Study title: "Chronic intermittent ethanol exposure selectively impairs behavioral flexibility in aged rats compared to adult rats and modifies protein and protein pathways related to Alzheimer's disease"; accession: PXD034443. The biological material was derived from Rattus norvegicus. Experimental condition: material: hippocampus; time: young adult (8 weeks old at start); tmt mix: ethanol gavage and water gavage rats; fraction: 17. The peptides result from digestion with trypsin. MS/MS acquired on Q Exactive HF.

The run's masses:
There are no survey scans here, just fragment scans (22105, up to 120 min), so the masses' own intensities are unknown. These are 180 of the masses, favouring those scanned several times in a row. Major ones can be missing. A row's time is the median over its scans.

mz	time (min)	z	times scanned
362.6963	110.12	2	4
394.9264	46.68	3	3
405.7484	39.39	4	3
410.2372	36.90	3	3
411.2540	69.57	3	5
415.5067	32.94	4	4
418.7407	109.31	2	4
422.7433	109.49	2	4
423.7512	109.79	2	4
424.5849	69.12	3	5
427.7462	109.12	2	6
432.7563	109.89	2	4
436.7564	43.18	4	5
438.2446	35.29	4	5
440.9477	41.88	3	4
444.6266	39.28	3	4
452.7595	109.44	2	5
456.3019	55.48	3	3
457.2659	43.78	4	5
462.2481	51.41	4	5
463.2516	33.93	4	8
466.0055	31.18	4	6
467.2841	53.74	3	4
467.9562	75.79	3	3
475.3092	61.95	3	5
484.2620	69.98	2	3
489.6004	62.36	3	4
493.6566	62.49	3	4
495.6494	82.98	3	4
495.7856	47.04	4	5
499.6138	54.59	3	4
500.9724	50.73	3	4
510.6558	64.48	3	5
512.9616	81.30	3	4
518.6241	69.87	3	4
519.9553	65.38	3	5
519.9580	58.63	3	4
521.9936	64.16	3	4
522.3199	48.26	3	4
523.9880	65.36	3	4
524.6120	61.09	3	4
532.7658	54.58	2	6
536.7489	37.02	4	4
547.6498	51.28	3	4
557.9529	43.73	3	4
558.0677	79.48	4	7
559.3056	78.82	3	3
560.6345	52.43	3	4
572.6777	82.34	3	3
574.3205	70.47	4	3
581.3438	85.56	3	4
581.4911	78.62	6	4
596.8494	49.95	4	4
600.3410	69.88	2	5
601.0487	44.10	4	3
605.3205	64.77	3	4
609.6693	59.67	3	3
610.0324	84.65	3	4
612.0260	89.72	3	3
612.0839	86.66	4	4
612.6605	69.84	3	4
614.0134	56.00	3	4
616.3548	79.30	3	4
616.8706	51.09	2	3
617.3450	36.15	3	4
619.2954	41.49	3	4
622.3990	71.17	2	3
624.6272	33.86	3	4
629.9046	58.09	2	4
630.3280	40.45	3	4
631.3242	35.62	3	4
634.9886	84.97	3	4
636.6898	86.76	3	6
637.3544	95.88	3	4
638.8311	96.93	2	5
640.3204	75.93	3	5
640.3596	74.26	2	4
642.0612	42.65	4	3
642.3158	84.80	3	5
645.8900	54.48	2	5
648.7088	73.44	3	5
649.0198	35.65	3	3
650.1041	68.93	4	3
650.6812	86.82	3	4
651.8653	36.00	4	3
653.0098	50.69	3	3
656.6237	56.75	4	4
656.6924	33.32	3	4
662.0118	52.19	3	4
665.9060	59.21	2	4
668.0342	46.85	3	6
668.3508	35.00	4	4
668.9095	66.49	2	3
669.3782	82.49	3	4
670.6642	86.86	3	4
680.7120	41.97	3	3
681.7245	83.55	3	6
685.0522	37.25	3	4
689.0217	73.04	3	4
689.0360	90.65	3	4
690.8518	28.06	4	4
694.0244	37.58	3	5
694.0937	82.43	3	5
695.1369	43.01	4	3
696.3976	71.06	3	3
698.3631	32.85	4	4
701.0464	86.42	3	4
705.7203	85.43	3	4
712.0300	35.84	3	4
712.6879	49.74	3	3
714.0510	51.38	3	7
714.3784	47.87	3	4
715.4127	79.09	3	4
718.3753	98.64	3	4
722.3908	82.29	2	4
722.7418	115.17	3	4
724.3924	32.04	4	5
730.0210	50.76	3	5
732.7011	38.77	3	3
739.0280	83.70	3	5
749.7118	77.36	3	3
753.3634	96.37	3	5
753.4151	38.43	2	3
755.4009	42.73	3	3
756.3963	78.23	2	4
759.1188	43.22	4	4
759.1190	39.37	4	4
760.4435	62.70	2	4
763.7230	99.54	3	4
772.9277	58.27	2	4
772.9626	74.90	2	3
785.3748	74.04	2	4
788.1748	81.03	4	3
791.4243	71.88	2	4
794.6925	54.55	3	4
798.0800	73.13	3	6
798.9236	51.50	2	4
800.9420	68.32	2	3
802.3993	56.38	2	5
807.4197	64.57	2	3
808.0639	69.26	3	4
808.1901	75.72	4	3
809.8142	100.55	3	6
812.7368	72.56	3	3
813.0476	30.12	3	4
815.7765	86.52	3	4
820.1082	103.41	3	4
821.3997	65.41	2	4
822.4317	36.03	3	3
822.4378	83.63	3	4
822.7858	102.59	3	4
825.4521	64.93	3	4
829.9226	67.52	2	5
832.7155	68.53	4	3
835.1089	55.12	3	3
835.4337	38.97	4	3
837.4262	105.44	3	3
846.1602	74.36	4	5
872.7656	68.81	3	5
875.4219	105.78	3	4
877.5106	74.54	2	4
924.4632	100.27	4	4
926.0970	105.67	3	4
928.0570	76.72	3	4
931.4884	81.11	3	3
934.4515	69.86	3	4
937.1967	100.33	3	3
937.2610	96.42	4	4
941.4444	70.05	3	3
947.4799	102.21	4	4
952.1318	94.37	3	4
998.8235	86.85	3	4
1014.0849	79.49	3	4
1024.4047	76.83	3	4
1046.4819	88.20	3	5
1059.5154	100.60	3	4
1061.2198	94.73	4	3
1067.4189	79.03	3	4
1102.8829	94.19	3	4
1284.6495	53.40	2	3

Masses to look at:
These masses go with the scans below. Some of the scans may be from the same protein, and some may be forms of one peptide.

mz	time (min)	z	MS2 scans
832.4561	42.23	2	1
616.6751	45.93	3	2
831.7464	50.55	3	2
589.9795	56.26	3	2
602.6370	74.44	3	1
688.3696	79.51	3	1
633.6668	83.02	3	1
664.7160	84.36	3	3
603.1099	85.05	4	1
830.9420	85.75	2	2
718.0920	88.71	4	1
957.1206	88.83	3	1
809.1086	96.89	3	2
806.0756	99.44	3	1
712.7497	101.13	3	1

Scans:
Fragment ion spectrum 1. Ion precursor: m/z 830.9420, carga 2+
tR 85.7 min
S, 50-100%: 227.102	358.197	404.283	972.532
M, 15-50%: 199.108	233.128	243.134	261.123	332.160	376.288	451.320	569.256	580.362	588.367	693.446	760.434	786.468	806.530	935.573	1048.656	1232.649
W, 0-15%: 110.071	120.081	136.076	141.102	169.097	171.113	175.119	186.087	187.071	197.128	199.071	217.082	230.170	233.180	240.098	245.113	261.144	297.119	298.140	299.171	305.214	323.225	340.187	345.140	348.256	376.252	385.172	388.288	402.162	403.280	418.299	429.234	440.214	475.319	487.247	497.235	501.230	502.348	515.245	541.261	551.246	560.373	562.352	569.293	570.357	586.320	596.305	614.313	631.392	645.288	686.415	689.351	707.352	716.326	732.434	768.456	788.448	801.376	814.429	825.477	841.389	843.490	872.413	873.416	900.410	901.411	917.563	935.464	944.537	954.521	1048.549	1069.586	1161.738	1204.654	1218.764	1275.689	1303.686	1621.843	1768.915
Proposed peptides: {"(tmtpro)-VPSPTGEPYAPEL": "99%"}
Protein: Molybdate-anion transporter (Mfsd5, B1WC12)
Peak assignments: {"b1": 404.283, "y3": 358.197, "b7": 972.532, "internal-EP": 227.102, "internal-PT": 199.108, "b3": 588.367, "y2-H2O": 243.134, "internal-PY": 261.123, "internal-PY-CO": 233.128, "a1": 376.288, "internal-PYA": 332.160, "internal-PSPTGE": 569.256, "b9": 1232.649, "b5": 786.468, "whole tag": 305.214, "a7": 944.537, "internal-PTGE": 385.172, "b10": 1303.686, "b6": 843.490, "y4": 429.234, "imm Y": 136.076, "b8": 1069.586, "b7-H2O": 954.521, "b6-H2O": 825.477, "internal-APE": 298.140, "y2": 261.144, "internal-AP": 169.097, "b3-H2O": 570.357, "a9": 1204.654, "y3-H2O": 340.187, "b5-H2O": 768.456, "y6": 689.351, "a10": 1275.689, "internal-AP-CO": 141.102, "internal-GE": 187.071, "a3": 560.373, "internal-PSPTG": 440.214, "internal-PT-CO": 171.113, "internal-PTGEPY": 645.288}

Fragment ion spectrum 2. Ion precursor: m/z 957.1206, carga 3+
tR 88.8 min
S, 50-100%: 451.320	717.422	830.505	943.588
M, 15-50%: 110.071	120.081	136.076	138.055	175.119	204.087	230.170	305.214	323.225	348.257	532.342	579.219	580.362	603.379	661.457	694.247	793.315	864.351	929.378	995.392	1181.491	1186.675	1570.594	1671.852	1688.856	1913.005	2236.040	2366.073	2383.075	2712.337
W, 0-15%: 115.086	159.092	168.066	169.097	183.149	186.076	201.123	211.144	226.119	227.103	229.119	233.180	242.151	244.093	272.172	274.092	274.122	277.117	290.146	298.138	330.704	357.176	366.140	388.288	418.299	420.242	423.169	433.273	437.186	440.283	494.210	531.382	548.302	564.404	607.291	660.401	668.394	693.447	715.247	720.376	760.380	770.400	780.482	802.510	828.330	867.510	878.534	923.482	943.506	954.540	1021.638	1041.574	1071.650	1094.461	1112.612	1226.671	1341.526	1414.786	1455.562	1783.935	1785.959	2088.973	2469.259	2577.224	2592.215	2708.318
Proposed peptides: {"(tmtpro)-GAVAGGLIQDLDNC(cam)SVMAVDC(cam)EDR": "99%"}
Protein: DCC-interacting protein 13-beta (Appl2, B4F779)
Peak assignments: {"b7": 830.505, "b6": 717.422, "b8": 943.588, "y8": 995.392, "y5": 694.247, "y7": 864.351, "y10": 1181.491, "y1": 175.119, "b3": 532.342, "y4": 579.219, "y6": 793.315, "b10": 1186.675, "b4": 603.379, "b14": 1688.856, "y13": 1570.594, "whole tag": 305.214, "y11": 1341.526, "internal-QD": 244.093, "b9": 1071.650, "y9": 1094.461, "b2": 433.273, "y12": 1455.562, "a7": 802.510, "internal-IQD": 357.176, "b5": 660.401, "b12": 1414.786, "y2": 290.146, "internal-DL-CO": 201.123, "internal-IQ": 242.151, "internal-DL": 229.119}

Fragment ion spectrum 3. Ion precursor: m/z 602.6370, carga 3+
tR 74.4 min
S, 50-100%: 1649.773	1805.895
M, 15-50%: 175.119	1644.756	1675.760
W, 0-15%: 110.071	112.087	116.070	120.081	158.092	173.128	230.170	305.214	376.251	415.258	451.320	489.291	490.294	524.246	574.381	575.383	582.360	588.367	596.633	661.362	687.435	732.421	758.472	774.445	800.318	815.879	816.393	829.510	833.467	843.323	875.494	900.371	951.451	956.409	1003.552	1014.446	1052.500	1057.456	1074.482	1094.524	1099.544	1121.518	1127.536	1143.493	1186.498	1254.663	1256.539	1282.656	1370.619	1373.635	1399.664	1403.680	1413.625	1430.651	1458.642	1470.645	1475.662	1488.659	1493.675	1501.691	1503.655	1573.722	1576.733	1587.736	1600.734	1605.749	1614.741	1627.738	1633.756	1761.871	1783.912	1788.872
Proposed peptides: {"(tmtpro)-AGGIETIANEFSDR, carrying a sodium ion in place of a proton (+21.982 Da) at an undetermined site": "40%", "other": "60%"}
Protein: Heat shock protein 105 kDa (Hsph1, Q66HA8), if the peptide is right
Peak assignments: {"prec": 1805.895, "y1": 175.119, "b3": 490.294, "y4": 524.246, "imm F": 120.081, "y9": 1052.500, "y13": 1430.651, "imm R-NH3": 112.087, "y13-NH3": 1413.625, "y1-NH3": 158.092, "y10-NH3": 1186.498, "b10": 1282.656, "a10": 1254.663, "whole tag": 305.214, "y8": 951.451, "prec-H2O^3": 596.633, "b1": 376.251, "b2-H2O": 415.258, "y12": 1373.635}

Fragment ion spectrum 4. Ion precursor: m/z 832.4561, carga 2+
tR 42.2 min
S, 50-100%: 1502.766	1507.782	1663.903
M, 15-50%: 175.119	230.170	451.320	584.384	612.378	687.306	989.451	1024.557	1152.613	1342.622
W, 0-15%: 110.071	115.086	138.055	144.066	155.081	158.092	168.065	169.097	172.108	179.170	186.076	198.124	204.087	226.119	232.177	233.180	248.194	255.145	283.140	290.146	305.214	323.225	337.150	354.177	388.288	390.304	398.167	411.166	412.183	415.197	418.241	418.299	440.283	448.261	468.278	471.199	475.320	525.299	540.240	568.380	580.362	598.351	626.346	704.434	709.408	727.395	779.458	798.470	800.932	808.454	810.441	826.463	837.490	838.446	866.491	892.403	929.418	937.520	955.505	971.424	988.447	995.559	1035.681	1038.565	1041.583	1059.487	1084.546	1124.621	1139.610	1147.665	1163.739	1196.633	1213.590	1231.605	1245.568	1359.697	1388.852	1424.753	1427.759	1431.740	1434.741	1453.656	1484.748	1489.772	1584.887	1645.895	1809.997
Proposed peptides: {"(tmtpro)-YGTTVEEEK(tmtpro)": "90%"}
Protein: Teneurin transmembrane protein 1 (Tenm1, A0ABK0LR19)
Peak assignments: {"prec": 1663.903, "y1": 451.320, "whole tag": 305.214, "b6": 955.505, "b1": 468.278, "y8": 1196.633, "y3": 709.408, "b8": 1213.590, "y4": 838.446, "b5": 826.463, "b4": 727.395, "y2": 580.362, "b7": 1084.546, "a1": 440.283, "b3": 626.346, "y5": 937.520, "y6": 1038.565, "b2": 525.299, "b5-H2O": 808.454, "y7": 1139.610, "a5": 798.470, "a3": 598.351}

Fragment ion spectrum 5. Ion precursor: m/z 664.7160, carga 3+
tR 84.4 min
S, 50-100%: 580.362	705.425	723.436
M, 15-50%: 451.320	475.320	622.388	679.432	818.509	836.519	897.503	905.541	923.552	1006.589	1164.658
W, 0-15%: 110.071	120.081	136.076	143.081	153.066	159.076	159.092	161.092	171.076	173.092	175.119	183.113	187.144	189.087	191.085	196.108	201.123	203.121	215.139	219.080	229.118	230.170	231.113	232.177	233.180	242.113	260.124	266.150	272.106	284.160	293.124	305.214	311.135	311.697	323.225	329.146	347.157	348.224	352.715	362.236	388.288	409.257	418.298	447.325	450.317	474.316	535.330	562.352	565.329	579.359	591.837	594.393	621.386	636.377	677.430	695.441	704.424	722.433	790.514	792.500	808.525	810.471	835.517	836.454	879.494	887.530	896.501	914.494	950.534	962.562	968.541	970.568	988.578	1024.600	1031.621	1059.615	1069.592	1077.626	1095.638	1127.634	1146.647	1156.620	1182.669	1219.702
Proposed peptides: {"(tmtpro)-GIFTISTASMVEK(tmtpro)": "99%"}
Protein: Heat shock protein 105 kDa (Hsph1, Q66HA8)
Peak assignments: {"b4": 723.436, "y2": 580.362, "b4-H2O": 705.425, "b5": 836.519, "y3": 679.432, "y1": 451.320, "b3": 622.388, "b6-H2O": 905.541, "b5-H2O": 818.509, "b6": 923.552, "y5": 897.503, "b9-H2O": 1164.658, "b2": 475.320, "b7-H2O": 1006.589, "y4": 810.471, "b8-H2O": 1077.626, "y2-H2O": 562.352, "imm F": 120.081, "internal-STA-H2O": 242.113, "whole tag": 305.214, "a5": 808.525, "internal-ST-H2O": 171.076, "y6": 968.541, "internal-ST": 189.087, "b9": 1182.669, "internal-SM-CO": 191.085, "internal-IS": 201.123, "b7": 1024.600, "internal-SM": 219.080, "a4": 695.441, "b1": 362.236, "a2": 447.325, "internal-IS-H2O": 183.113, "b8": 1095.638, "internal-TI-CO": 187.144, "internal-STA": 260.124, "internal-TA": 173.092, "y5-H2O": 879.494, "internal-AS": 159.076, "internal-STAS": 347.157, "y8": 1156.620, "internal-VE": 229.118, "a3": 594.393, "internal-ST-CO": 161.092, "internal-TI": 215.139, "y7": 1069.592, "y6-H2O": 950.534}

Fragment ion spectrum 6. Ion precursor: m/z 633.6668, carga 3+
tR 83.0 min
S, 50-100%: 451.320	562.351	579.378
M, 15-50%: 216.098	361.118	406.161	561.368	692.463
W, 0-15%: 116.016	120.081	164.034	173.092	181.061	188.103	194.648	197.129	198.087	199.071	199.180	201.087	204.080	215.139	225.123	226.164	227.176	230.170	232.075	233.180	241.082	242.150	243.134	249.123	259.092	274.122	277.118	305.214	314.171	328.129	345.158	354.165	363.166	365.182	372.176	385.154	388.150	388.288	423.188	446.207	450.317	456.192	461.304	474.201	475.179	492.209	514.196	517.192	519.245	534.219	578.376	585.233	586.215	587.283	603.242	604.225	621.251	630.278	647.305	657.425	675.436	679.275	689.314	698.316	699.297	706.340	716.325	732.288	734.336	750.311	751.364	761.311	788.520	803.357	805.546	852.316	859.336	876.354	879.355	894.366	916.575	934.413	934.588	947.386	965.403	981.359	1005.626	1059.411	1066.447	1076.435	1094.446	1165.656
Proposed peptides: {"SQFEELC(cam)AELLQK(tmtpro)": "99%"}
Protein: Heat shock protein 105 kDa (Hsph1, Q66HA8)
Peak assignments: {"y2": 579.378, "y1": 451.320, "y2-NH3": 562.351, "y3": 692.463, "b2": 216.098, "y2-H2O": 561.368, "internal-C(cam)AE": 361.118, "internal-FEE": 406.161, "b5": 621.251, "b6": 734.336, "y4": 805.546, "internal-FE": 277.118, "b4-H2O": 474.201, "b9": 1094.446, "b5-H2O": 603.242, "whole tag": 305.214, "b8": 965.403, "internal-AE": 201.087, "b6-H2O": 716.325, "b4": 492.209, "b3": 363.166, "b7": 894.366, "imm F": 120.081, "internal-C(cam)A": 232.075, "internal-FEEL": 519.245, "b8-H2O": 947.386, "internal-LL-CO": 199.180, "internal-EE": 259.092, "y5": 934.588, "b3-H2O": 345.158, "y3-NH3": 675.436, "internal-LC(cam)": 274.122, "b2-NH3": 199.071, "y1^2": 226.164, "a6": 706.340, "y6": 1005.626, "internal-LQ": 242.150, "internal-EL": 243.134, "b9-H2O": 1076.435, "internal-EEL": 372.176, "internal-FEE-H2O": 388.150, "internal-C(cam)A-CO": 204.080, "internal-FE-CO": 249.123, "internal-AEL": 314.171, "internal-EL-CO": 215.139, "internal-EL-H2O": 225.123, "y7": 1165.656, "y4-NH3": 788.520, "internal-EEL-H2O": 354.165, "internal-LL": 227.176, "b4-NH3": 475.179, "a2": 188.103, "b5-NH3": 604.225, "y5-H2O": 916.575, "b7-H2O": 876.354, "internal-AE-CO": 173.092, "internal-EE-H2O": 241.082, "b2-H2O": 198.087, "internal-QFEE": 534.219, "a9": 1066.447}

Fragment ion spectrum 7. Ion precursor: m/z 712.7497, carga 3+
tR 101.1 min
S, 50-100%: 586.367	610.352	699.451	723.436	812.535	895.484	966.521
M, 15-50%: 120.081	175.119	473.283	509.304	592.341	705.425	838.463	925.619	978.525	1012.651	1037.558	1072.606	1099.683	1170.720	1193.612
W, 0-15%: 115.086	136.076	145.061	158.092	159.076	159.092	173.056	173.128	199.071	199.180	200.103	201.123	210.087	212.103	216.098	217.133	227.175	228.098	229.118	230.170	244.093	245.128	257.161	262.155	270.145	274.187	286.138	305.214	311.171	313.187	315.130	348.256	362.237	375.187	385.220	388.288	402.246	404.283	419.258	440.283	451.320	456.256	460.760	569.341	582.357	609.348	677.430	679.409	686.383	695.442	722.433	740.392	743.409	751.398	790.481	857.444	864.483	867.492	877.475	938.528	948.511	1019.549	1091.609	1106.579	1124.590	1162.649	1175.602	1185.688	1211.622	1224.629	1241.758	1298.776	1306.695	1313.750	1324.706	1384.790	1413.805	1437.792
Proposed peptides: {"(tmtpro)-GFTLN(deam)GAASSLLIIAQVR": "99%"}
Protein: Leucine-rich PPR motif-containing protein, mitochondrial (Lrpprc, Q5SGE0)
Peak assignments: {"y7": 812.535, "y6": 699.451, "b4": 723.436, "b3": 610.352, "b6": 895.484, "b7": 966.521, "y5": 586.367, "y10": 1099.683, "b8": 1037.558, "y4": 473.283, "b10-H2O": 1193.612, "y9": 1012.651, "b4-H2O": 705.425, "y8": 925.619, "b3-H2O": 592.341, "b5": 838.463, "b2": 509.304, "y11": 1170.720, "imm F": 120.081, "y1": 175.119, "y3": 402.246, "internal-N(deam)G-CO": 145.061, "b7-H2O": 948.511, "internal-N(deam)GA": 244.093, "internal-LN(deam)G": 286.138, "b9": 1124.590, "y2": 274.187, "internal-LL-CO": 199.180, "b10": 1211.622, "b9-H2O": 1106.579, "internal-N(deam)G": 173.056, "y14": 1413.805, "internal-LL": 227.175, "b11-H2O": 1306.695, "whole tag": 305.214, "a4": 695.442, "b6-H2O": 877.475, "internal-AQ": 200.103, "y2-NH3": 257.161, "internal-IAQ": 313.187, "a6": 867.492, "b11": 1324.706, "a7": 938.528, "y12": 1241.758, "internal-SL": 201.123, "internal-N(deam)GAA": 315.130, "internal-LN(deam)": 229.118, "y4-NH3": 456.256, "b8-H2O": 1019.549, "y1-NH3": 158.092, "internal-SL-CO": 173.128, "b12": 1437.792, "b1": 362.237, "y5-NH3": 569.341, "a3": 582.357, "y3-NH3": 385.220, "internal-AS": 159.076, "y13": 1298.776}

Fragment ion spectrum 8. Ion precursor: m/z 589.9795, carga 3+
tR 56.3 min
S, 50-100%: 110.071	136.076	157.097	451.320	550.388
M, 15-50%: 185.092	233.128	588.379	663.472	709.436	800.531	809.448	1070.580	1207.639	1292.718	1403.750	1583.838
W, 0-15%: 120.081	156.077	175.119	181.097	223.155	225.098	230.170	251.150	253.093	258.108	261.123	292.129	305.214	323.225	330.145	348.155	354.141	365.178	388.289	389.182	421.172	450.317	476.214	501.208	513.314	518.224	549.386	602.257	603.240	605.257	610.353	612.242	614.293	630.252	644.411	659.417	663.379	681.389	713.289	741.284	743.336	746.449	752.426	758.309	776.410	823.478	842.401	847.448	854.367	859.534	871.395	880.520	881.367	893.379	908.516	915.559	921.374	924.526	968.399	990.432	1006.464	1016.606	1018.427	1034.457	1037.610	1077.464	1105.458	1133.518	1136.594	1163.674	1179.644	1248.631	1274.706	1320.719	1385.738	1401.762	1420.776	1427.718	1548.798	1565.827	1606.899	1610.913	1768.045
Proposed peptides: {"SPYQEFTDHLVK(tmtpro)": "99%"}
Protein: Small ribosomal subunit protein uS5 (Rps2, P27952)
Peak assignments: {"imm H": 110.071, "y2": 550.388, "y1": 451.320, "imm Y": 136.076, "a2": 157.097, "y3": 663.472, "b2": 185.092, "y10": 1583.838, "y4": 800.531, "internal-PY-CO": 233.128, "y9-NH3": 1403.750, "y8": 1292.718, "y7": 1163.674, "y6": 1016.606, "y5": 915.559, "internal-YQ": 292.129, "imm F": 120.081, "y9": 1420.776, "b8": 968.399, "whole tag": 305.214, "internal-PY": 261.123, "y8-H2O": 1274.706, "b3-H2O": 330.145, "b3": 348.155, "internal-PYQ": 389.182, "internal-HL": 251.150, "b9": 1105.458, "internal-QE": 258.108, "internal-YQE": 421.172, "internal-TDH": 354.141, "internal-HL-CO": 223.155, "b5": 605.257, "internal-DH": 253.093, "a9": 1077.464, "b4": 476.214, "internal-DH-CO": 225.098, "internal-FTDH": 501.208, "y10-H2O": 1565.827, "internal-PYQE": 518.224}

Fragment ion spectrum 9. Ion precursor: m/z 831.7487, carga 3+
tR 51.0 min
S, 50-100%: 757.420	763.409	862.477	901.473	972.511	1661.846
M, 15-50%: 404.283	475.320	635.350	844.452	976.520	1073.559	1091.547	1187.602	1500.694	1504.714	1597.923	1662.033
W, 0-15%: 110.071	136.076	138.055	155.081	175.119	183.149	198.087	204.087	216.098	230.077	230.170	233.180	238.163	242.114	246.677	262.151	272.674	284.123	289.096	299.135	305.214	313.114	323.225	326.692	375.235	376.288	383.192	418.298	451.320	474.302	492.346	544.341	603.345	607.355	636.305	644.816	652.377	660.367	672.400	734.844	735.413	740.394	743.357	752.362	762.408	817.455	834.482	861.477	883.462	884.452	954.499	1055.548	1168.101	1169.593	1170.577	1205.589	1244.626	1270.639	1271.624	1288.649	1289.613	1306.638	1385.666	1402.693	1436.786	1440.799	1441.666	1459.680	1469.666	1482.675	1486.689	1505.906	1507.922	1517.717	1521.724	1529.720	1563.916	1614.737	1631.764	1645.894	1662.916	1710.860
Proposed peptides: {"(tmtpro)-VAC(cam)QVNDNTNTAGSPGEVLSR": "99%"}
Protein: Transformation/transcription domain-associated protein (Trrap, A0ABK0M266)
Peak assignments: {"y9": 901.473, "y7": 757.420, "b4": 763.409, "y10": 972.511, "b5": 862.477, "b3": 635.350, "b2": 475.320, "b11-NH3": 1504.714, "y11": 1073.559, "b1": 404.283, "y12": 1187.602, "b7": 1091.547, "y8": 844.452, "b6": 976.520, "y15-NH3": 1500.694, "b9": 1306.638, "b8": 1205.589, "internal-NT": 216.098, "y1": 175.119, "y4": 474.302, "a5": 834.482, "y13": 1288.649, "y12-NH3": 1170.577, "a4": 735.413, "y3": 375.235, "y6": 660.367, "y2": 262.151, "whole tag": 305.214, "internal-PGE": 284.123, "y16": 1631.764, "y12-H2O": 1169.593, "internal-NT-H2O": 198.087, "internal-ND": 230.077, "y11-H2O": 1055.548, "y7-NH3": 740.394, "a1": 376.288, "internal-PGEV": 383.192, "b9-NH3": 1289.613, "y14": 1402.693, "a3": 607.355, "y9-H2O": 883.462, "y16-NH3": 1614.737, "y10-H2O": 954.499, "internal-GSPG": 299.135, "y15": 1517.717, "internal-C(cam)Q": 289.096, "y14-NH3": 1385.666, "y13-NH3": 1271.624, "b11": 1521.724, "internal-GSP": 242.114, "internal-PG": 155.081, "y5": 603.345, "y13-H2O": 1270.639, "y9-NH3": 884.452}

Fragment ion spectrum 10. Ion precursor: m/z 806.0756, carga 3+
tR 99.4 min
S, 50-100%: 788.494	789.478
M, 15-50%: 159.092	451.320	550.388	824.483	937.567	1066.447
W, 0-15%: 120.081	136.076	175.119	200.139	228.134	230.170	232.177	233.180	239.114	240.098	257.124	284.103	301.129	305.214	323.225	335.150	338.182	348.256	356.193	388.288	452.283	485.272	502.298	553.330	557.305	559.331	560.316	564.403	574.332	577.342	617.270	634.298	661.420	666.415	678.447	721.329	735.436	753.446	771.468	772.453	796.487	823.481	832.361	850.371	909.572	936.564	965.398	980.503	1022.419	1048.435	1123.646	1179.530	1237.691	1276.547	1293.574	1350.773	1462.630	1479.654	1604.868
Proposed peptides: {"(tmtpro)-FTLSALWNLTDESPTTC(cam)R": "99%"}
Protein: Zyg-11 family member B, cell cycle regulator (Zyg11b, F1M8P2)
Peak assignments: {"b6": 937.567, "b5": 824.483, "imm W": 159.092, "y9": 1066.447, "y8": 965.398, "b4-H2O": 735.436, "y7": 850.371, "y6": 721.329, "b4": 753.446, "y5": 634.298, "y11": 1293.574, "y10": 1179.530, "b7": 1123.646, "b3": 666.415, "b2": 553.330, "whole tag": 305.214, "imm F": 120.081, "b1": 452.283, "y12": 1479.654, "y7-H2O": 832.361, "y11-NH3": 1276.547, "y1": 175.119, "b9": 1350.773, "a6": 909.572, "y5-NH3": 617.270, "a5": 796.487, "y9-H2O": 1048.435, "y12-NH3": 1462.630, "b8": 1237.691, "y2": 335.150}

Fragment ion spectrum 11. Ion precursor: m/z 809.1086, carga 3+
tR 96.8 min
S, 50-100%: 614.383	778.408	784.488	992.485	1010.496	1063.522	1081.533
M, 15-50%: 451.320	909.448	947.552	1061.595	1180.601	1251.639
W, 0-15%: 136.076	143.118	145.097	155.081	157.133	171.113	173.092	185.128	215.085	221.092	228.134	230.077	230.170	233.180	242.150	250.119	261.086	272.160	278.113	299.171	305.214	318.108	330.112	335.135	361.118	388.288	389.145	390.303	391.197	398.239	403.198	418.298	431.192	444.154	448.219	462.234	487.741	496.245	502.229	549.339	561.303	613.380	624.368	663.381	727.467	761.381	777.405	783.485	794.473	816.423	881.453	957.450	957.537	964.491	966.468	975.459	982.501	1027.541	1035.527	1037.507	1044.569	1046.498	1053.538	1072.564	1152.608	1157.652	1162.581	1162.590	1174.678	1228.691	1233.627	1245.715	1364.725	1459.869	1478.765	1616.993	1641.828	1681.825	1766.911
Proposed peptides: {"(tmtpro)-LMNDMTAVALNYGIYK(tmtpro)": "99%"}
Protein: Heat shock protein 105 kDa (Hsph1, Q66HA8)
Peak assignments: {"b6-H2O": 992.485, "b7-H2O": 1063.522, "y2": 614.383, "b4": 778.408, "b7": 1081.533, "b6": 1010.496, "y4": 784.488, "b8": 1180.601, "y1": 451.320, "b5": 909.448, "b9": 1251.639, "y5": 947.552, "y6": 1061.595, "b3": 663.381, "y3": 727.467, "b1": 418.298, "b2": 549.339, "b12": 1641.828, "imm Y": 136.076, "internal-NY": 278.113, "y7": 1174.678, "b10": 1364.725, "internal-NYG": 335.135, "whole tag": 305.214, "internal-AV-CO": 143.118, "internal-AV": 171.113, "internal-LN": 228.134, "y8": 1245.715, "y6-NH3": 1044.569, "internal-NY-CO": 250.119, "a7": 1053.538, "a6": 982.501, "internal-ALN": 299.171, "internal-AL-CO": 157.133, "y7-NH3": 1157.652, "a8": 1152.608, "b13-NH3": 1681.825, "internal-ALNY": 462.234, "y8-NH3": 1228.691, "internal-AL": 185.128, "b8-H2O": 1162.590, "internal-ND": 230.077, "b4-NH3": 761.381, "b11": 1478.765, "internal-TA": 173.092, "internal-MND": 361.118, "b9-H2O": 1233.627, "internal-LNYG": 448.219, "internal-MTAV": 403.198, "internal-AVA": 242.150, "a1": 390.303, "a5": 881.453, "internal-LNY": 391.197, "internal-TAV": 272.160, "internal-TA-H2O": 155.081, "internal-TA-CO": 145.097, "internal-VALN": 398.239, "internal-YG": 221.092}

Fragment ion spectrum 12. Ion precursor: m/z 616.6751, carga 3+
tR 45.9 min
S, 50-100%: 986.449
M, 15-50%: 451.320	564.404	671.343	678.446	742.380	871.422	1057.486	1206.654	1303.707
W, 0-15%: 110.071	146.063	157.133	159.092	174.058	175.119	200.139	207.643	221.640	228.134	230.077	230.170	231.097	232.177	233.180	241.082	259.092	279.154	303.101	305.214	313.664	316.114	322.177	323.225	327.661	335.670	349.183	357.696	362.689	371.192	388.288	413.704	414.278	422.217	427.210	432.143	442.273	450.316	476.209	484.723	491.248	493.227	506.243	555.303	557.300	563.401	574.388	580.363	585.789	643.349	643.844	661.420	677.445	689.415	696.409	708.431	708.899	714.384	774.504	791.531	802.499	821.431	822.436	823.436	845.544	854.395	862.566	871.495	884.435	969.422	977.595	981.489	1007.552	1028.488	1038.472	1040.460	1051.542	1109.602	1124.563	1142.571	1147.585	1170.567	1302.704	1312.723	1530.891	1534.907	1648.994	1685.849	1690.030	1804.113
Proposed peptides: {"(tmtpro)-HDNAEDALNLK(tmtpro)": "99%"}
Protein: Leucine-rich PPR motif-containing protein, mitochondrial (Lrpprc, Q5SGE0)
Peak assignments: {"b6": 986.449, "b3": 671.343, "y1": 451.320, "b7": 1057.486, "b4": 742.380, "y3": 678.446, "b5": 871.422, "y2": 564.404, "b6-NH3": 969.422, "b2": 557.300, "b6-H2O^2": 484.723, "y3-NH3": 661.420, "b1": 442.273, "y4": 791.531, "b2^2": 279.154, "whole tag": 305.214, "imm H": 110.071, "b5-NH3": 854.395, "b7-NH3": 1040.460, "b1^2": 221.640, "internal-LN-CO": 200.139, "a8": 1142.571, "internal-LN": 228.134, "y4-NH3": 774.504, "y6": 977.595, "b4-H2O^2": 362.689, "b5-H2O^2": 427.210, "y5": 862.566, "a3": 643.349, "internal-AED": 316.114, "a1": 414.278, "b3-NH3^2": 327.661, "b8": 1170.567, "a4": 714.384, "internal-DN": 230.077, "b8^2": 585.789, "y5-NH3": 845.544}

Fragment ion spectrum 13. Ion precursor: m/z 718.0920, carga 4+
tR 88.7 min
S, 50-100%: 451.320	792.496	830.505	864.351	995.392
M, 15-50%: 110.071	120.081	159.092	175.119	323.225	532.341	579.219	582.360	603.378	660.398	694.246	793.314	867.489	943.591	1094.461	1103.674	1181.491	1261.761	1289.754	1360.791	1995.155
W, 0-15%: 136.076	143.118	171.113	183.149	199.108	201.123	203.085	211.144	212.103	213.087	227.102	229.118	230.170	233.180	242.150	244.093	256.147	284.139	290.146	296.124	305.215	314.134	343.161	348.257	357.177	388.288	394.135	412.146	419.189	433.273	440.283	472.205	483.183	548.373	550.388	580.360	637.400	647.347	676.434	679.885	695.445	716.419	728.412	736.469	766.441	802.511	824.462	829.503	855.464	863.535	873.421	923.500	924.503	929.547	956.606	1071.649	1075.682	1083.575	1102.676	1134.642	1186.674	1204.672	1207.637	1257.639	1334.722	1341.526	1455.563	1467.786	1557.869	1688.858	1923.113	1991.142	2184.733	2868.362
Same neutral mass as scan 2, at another charge and at about the same time. The peaks in common include that scan's y5, y6, y7, y8, y9, y10, y11 and y12.
Proposed peptides: {"(tmtpro)-GAVAGGLIQDLDNC(cam)SVMAVDC(cam)EDR": "99%"}
Protein: DCC-interacting protein 13-beta (Appl2, B4F779)
Peak assignments: {"b7": 830.505, "y8": 995.392, "y7": 864.351, "y6": 793.314, "y5": 694.246, "b8": 943.591, "b3": 532.341, "b4": 603.378, "y4": 579.219, "b5": 660.398, "y1": 175.119, "y9": 1094.461, "y10": 1181.491, "b2": 433.273, "a7": 802.511, "internal-QD": 244.093, "b10": 1186.674, "b14": 1688.858, "internal-IQD": 357.177, "whole tag": 305.215, "y2": 290.146, "y11": 1341.526, "internal-IQ": 242.150, "internal-AV-CO": 143.118, "y12": 1455.563, "internal-AV": 171.113, "internal-DL-CO": 201.123, "b9": 1071.649, "internal-QDLD": 472.205, "y3": 419.189, "internal-DL": 229.118, "internal-LDN": 343.161, "internal-MA": 203.085}

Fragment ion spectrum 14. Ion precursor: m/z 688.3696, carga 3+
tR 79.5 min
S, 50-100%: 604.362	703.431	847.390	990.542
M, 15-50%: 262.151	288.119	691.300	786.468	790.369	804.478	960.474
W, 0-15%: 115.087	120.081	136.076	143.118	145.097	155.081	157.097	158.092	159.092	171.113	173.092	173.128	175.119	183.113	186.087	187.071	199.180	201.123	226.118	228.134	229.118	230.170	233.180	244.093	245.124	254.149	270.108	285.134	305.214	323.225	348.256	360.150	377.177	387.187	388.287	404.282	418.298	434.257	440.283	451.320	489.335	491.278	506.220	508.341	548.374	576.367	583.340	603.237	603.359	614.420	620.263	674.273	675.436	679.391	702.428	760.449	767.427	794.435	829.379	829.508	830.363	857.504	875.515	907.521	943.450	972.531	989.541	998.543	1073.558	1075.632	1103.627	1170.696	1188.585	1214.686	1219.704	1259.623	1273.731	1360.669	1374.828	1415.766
Proposed peptides: {"(tmtpro)-EGIVTADIIGVANEDSR": "99%"}
Protein: Teneurin transmembrane protein 1 (Tenm1, A0ABK0LR19)
Peak assignments: {"b7": 990.542, "y8": 847.390, "b4": 703.431, "b3": 604.362, "y9": 960.474, "y6": 691.300, "y2": 262.151, "b5-H2O": 786.468, "internal-TAD": 288.119, "b5": 804.478, "y7": 790.369, "b8": 1103.627, "y5": 620.263, "b6-H2O": 857.504, "b2": 491.278, "y11": 1188.585, "internal-VT": 201.123, "a3": 576.367, "y10": 1073.558, "b6": 875.515, "internal-TA": 173.092, "y1": 175.119, "internal-VTAD": 387.187, "y8-NH3": 830.363, "b7-H2O": 972.531, "b1": 434.257, "internal-VT-H2O": 183.113, "y3": 377.177, "whole tag": 305.214, "internal-TA-CO": 145.097, "a8": 1075.632, "y5-NH3": 603.237, "y12": 1259.623, "y1-NH3": 158.092, "a4": 675.436, "internal-GI": 171.113, "y4": 506.220, "y8-H2O": 829.379, "y2-NH3": 245.124, "y6-NH3": 674.273, "y9-NH3": 943.450, "internal-AN": 186.087, "internal-NE": 244.093, "y3-NH3": 360.150, "y13": 1360.669, "internal-VT-CO": 173.128, "internal-TA-H2O": 155.081, "internal-GV": 157.097, "internal-AD": 187.071, "internal-DI": 229.118, "internal-GVA": 228.134, "b10": 1273.731, "internal-TAD-H2O": 270.108, "internal-GI-CO": 143.118}

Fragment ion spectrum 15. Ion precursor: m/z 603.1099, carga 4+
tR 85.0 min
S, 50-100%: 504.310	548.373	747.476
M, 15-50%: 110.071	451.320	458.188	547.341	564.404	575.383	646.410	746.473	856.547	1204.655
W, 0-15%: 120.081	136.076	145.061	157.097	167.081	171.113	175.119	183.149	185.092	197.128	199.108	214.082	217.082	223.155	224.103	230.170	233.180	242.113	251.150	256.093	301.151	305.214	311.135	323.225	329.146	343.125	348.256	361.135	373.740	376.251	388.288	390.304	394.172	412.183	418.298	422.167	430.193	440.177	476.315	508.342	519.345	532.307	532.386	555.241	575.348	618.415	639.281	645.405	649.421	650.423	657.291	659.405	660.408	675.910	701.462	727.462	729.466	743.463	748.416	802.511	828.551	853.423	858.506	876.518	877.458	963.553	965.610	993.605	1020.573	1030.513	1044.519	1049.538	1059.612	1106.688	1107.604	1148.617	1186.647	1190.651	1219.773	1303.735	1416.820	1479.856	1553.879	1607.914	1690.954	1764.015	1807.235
Proposed peptides: {"(tmtpro)-IEVPLHLLMEQTHLK(tmtpro)": "99%"}
Protein: Heat shock protein 105 kDa (Hsph1, Q66HA8)
Peak assignments: {"imm H": 110.071, "y1": 451.320, "b3": 646.410, "b5": 856.547, "y2": 564.404, "b2": 547.341, "y8": 1303.735, "b6": 993.605, "y3": 701.462, "y10": 1553.879, "b7": 1106.688, "y9": 1416.820, "b8": 1219.773, "b1": 418.298, "whole tag": 305.214, "y7": 1190.651, "y12": 1764.015, "y4": 802.511, "b4": 743.463, "b10": 1479.856, "a6": 965.610, "b11": 1607.914, "y6": 1059.612, "a5": 828.551, "b12-H2O": 1690.954, "a3": 618.415, "a2": 519.345, "a1": 390.304, "b9^2": 675.910}

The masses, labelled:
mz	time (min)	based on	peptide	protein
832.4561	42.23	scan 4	(tmtpro)-YGTTVEEEK(tmtpro)	Tenm1
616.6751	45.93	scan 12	(tmtpro)-HDNAEDALNLK(tmtpro)	Lrpprc
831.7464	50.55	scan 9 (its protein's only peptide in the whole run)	(tmtpro)-VAC(cam)QVNDNTNTAGSPGEVLSR	Trrap (rests on one peptide)
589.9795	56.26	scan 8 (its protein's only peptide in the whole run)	SPYQEFTDHLVK(tmtpro)	Rps2 (rests on one peptide)
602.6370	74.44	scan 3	(tmtpro)-AGGIETIANEFSDR with a sodium ion in place of a proton (+21.982 Da) (unlocalised) (only a guess)	Hsph1, if the peptide is right
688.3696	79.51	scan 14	(tmtpro)-EGIVTADIIGVANEDSR	Tenm1
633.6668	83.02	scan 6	SQFEELC(cam)AELLQK(tmtpro)	Hsph1
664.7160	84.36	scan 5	(tmtpro)-GIFTISTASMVEK(tmtpro)	Hsph1
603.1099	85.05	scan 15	(tmtpro)-IEVPLHLLMEQTHLK(tmtpro)	Hsph1
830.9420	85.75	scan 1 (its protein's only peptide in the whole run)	(tmtpro)-VPSPTGEPYAPEL	Mfsd5 (rests on one peptide)
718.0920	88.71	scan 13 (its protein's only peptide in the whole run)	(tmtpro)-GAVAGGLIQDLDNC(cam)SVMAVDC(cam)EDR	Appl2 (rests on one peptide)
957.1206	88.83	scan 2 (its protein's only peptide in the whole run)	(tmtpro)-GAVAGGLIQDLDNC(cam)SVMAVDC(cam)EDR	Appl2 (rests on one peptide)
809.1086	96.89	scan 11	(tmtpro)-LMNDMTAVALNYGIYK(tmtpro)	Hsph1
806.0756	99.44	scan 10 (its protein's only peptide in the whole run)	(tmtpro)-FTLSALWNLTDESPTTC(cam)R	Zyg11b (rests on one peptide)
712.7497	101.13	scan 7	(tmtpro)-GFTLN(deam)GAASSLLIIAQVR	Lrpprc

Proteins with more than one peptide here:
- Scans 4 and 14: 2 peptides of Teneurin transmembrane protein 1 (Tenm1, A0ABK0LR19). These scans cover residues 2568-2584 and 2671-2679 of its 2761 residues.
- Scans 5, 6, 11 and 15: 4 peptides of Heat shock protein 105 kDa (Hsph1, Q66HA8). These scans cover residues 170-185, 304-331 and 488-500 of its 858 residues. Scan 3 may belong here too.
- Scans 7 and 12: 2 peptides of Leucine-rich PPR motif-containing protein, mitochondrial (Lrpprc, Q5SGE0). These scans cover residues 723-733 and 1098-1115 of its 1392 residues.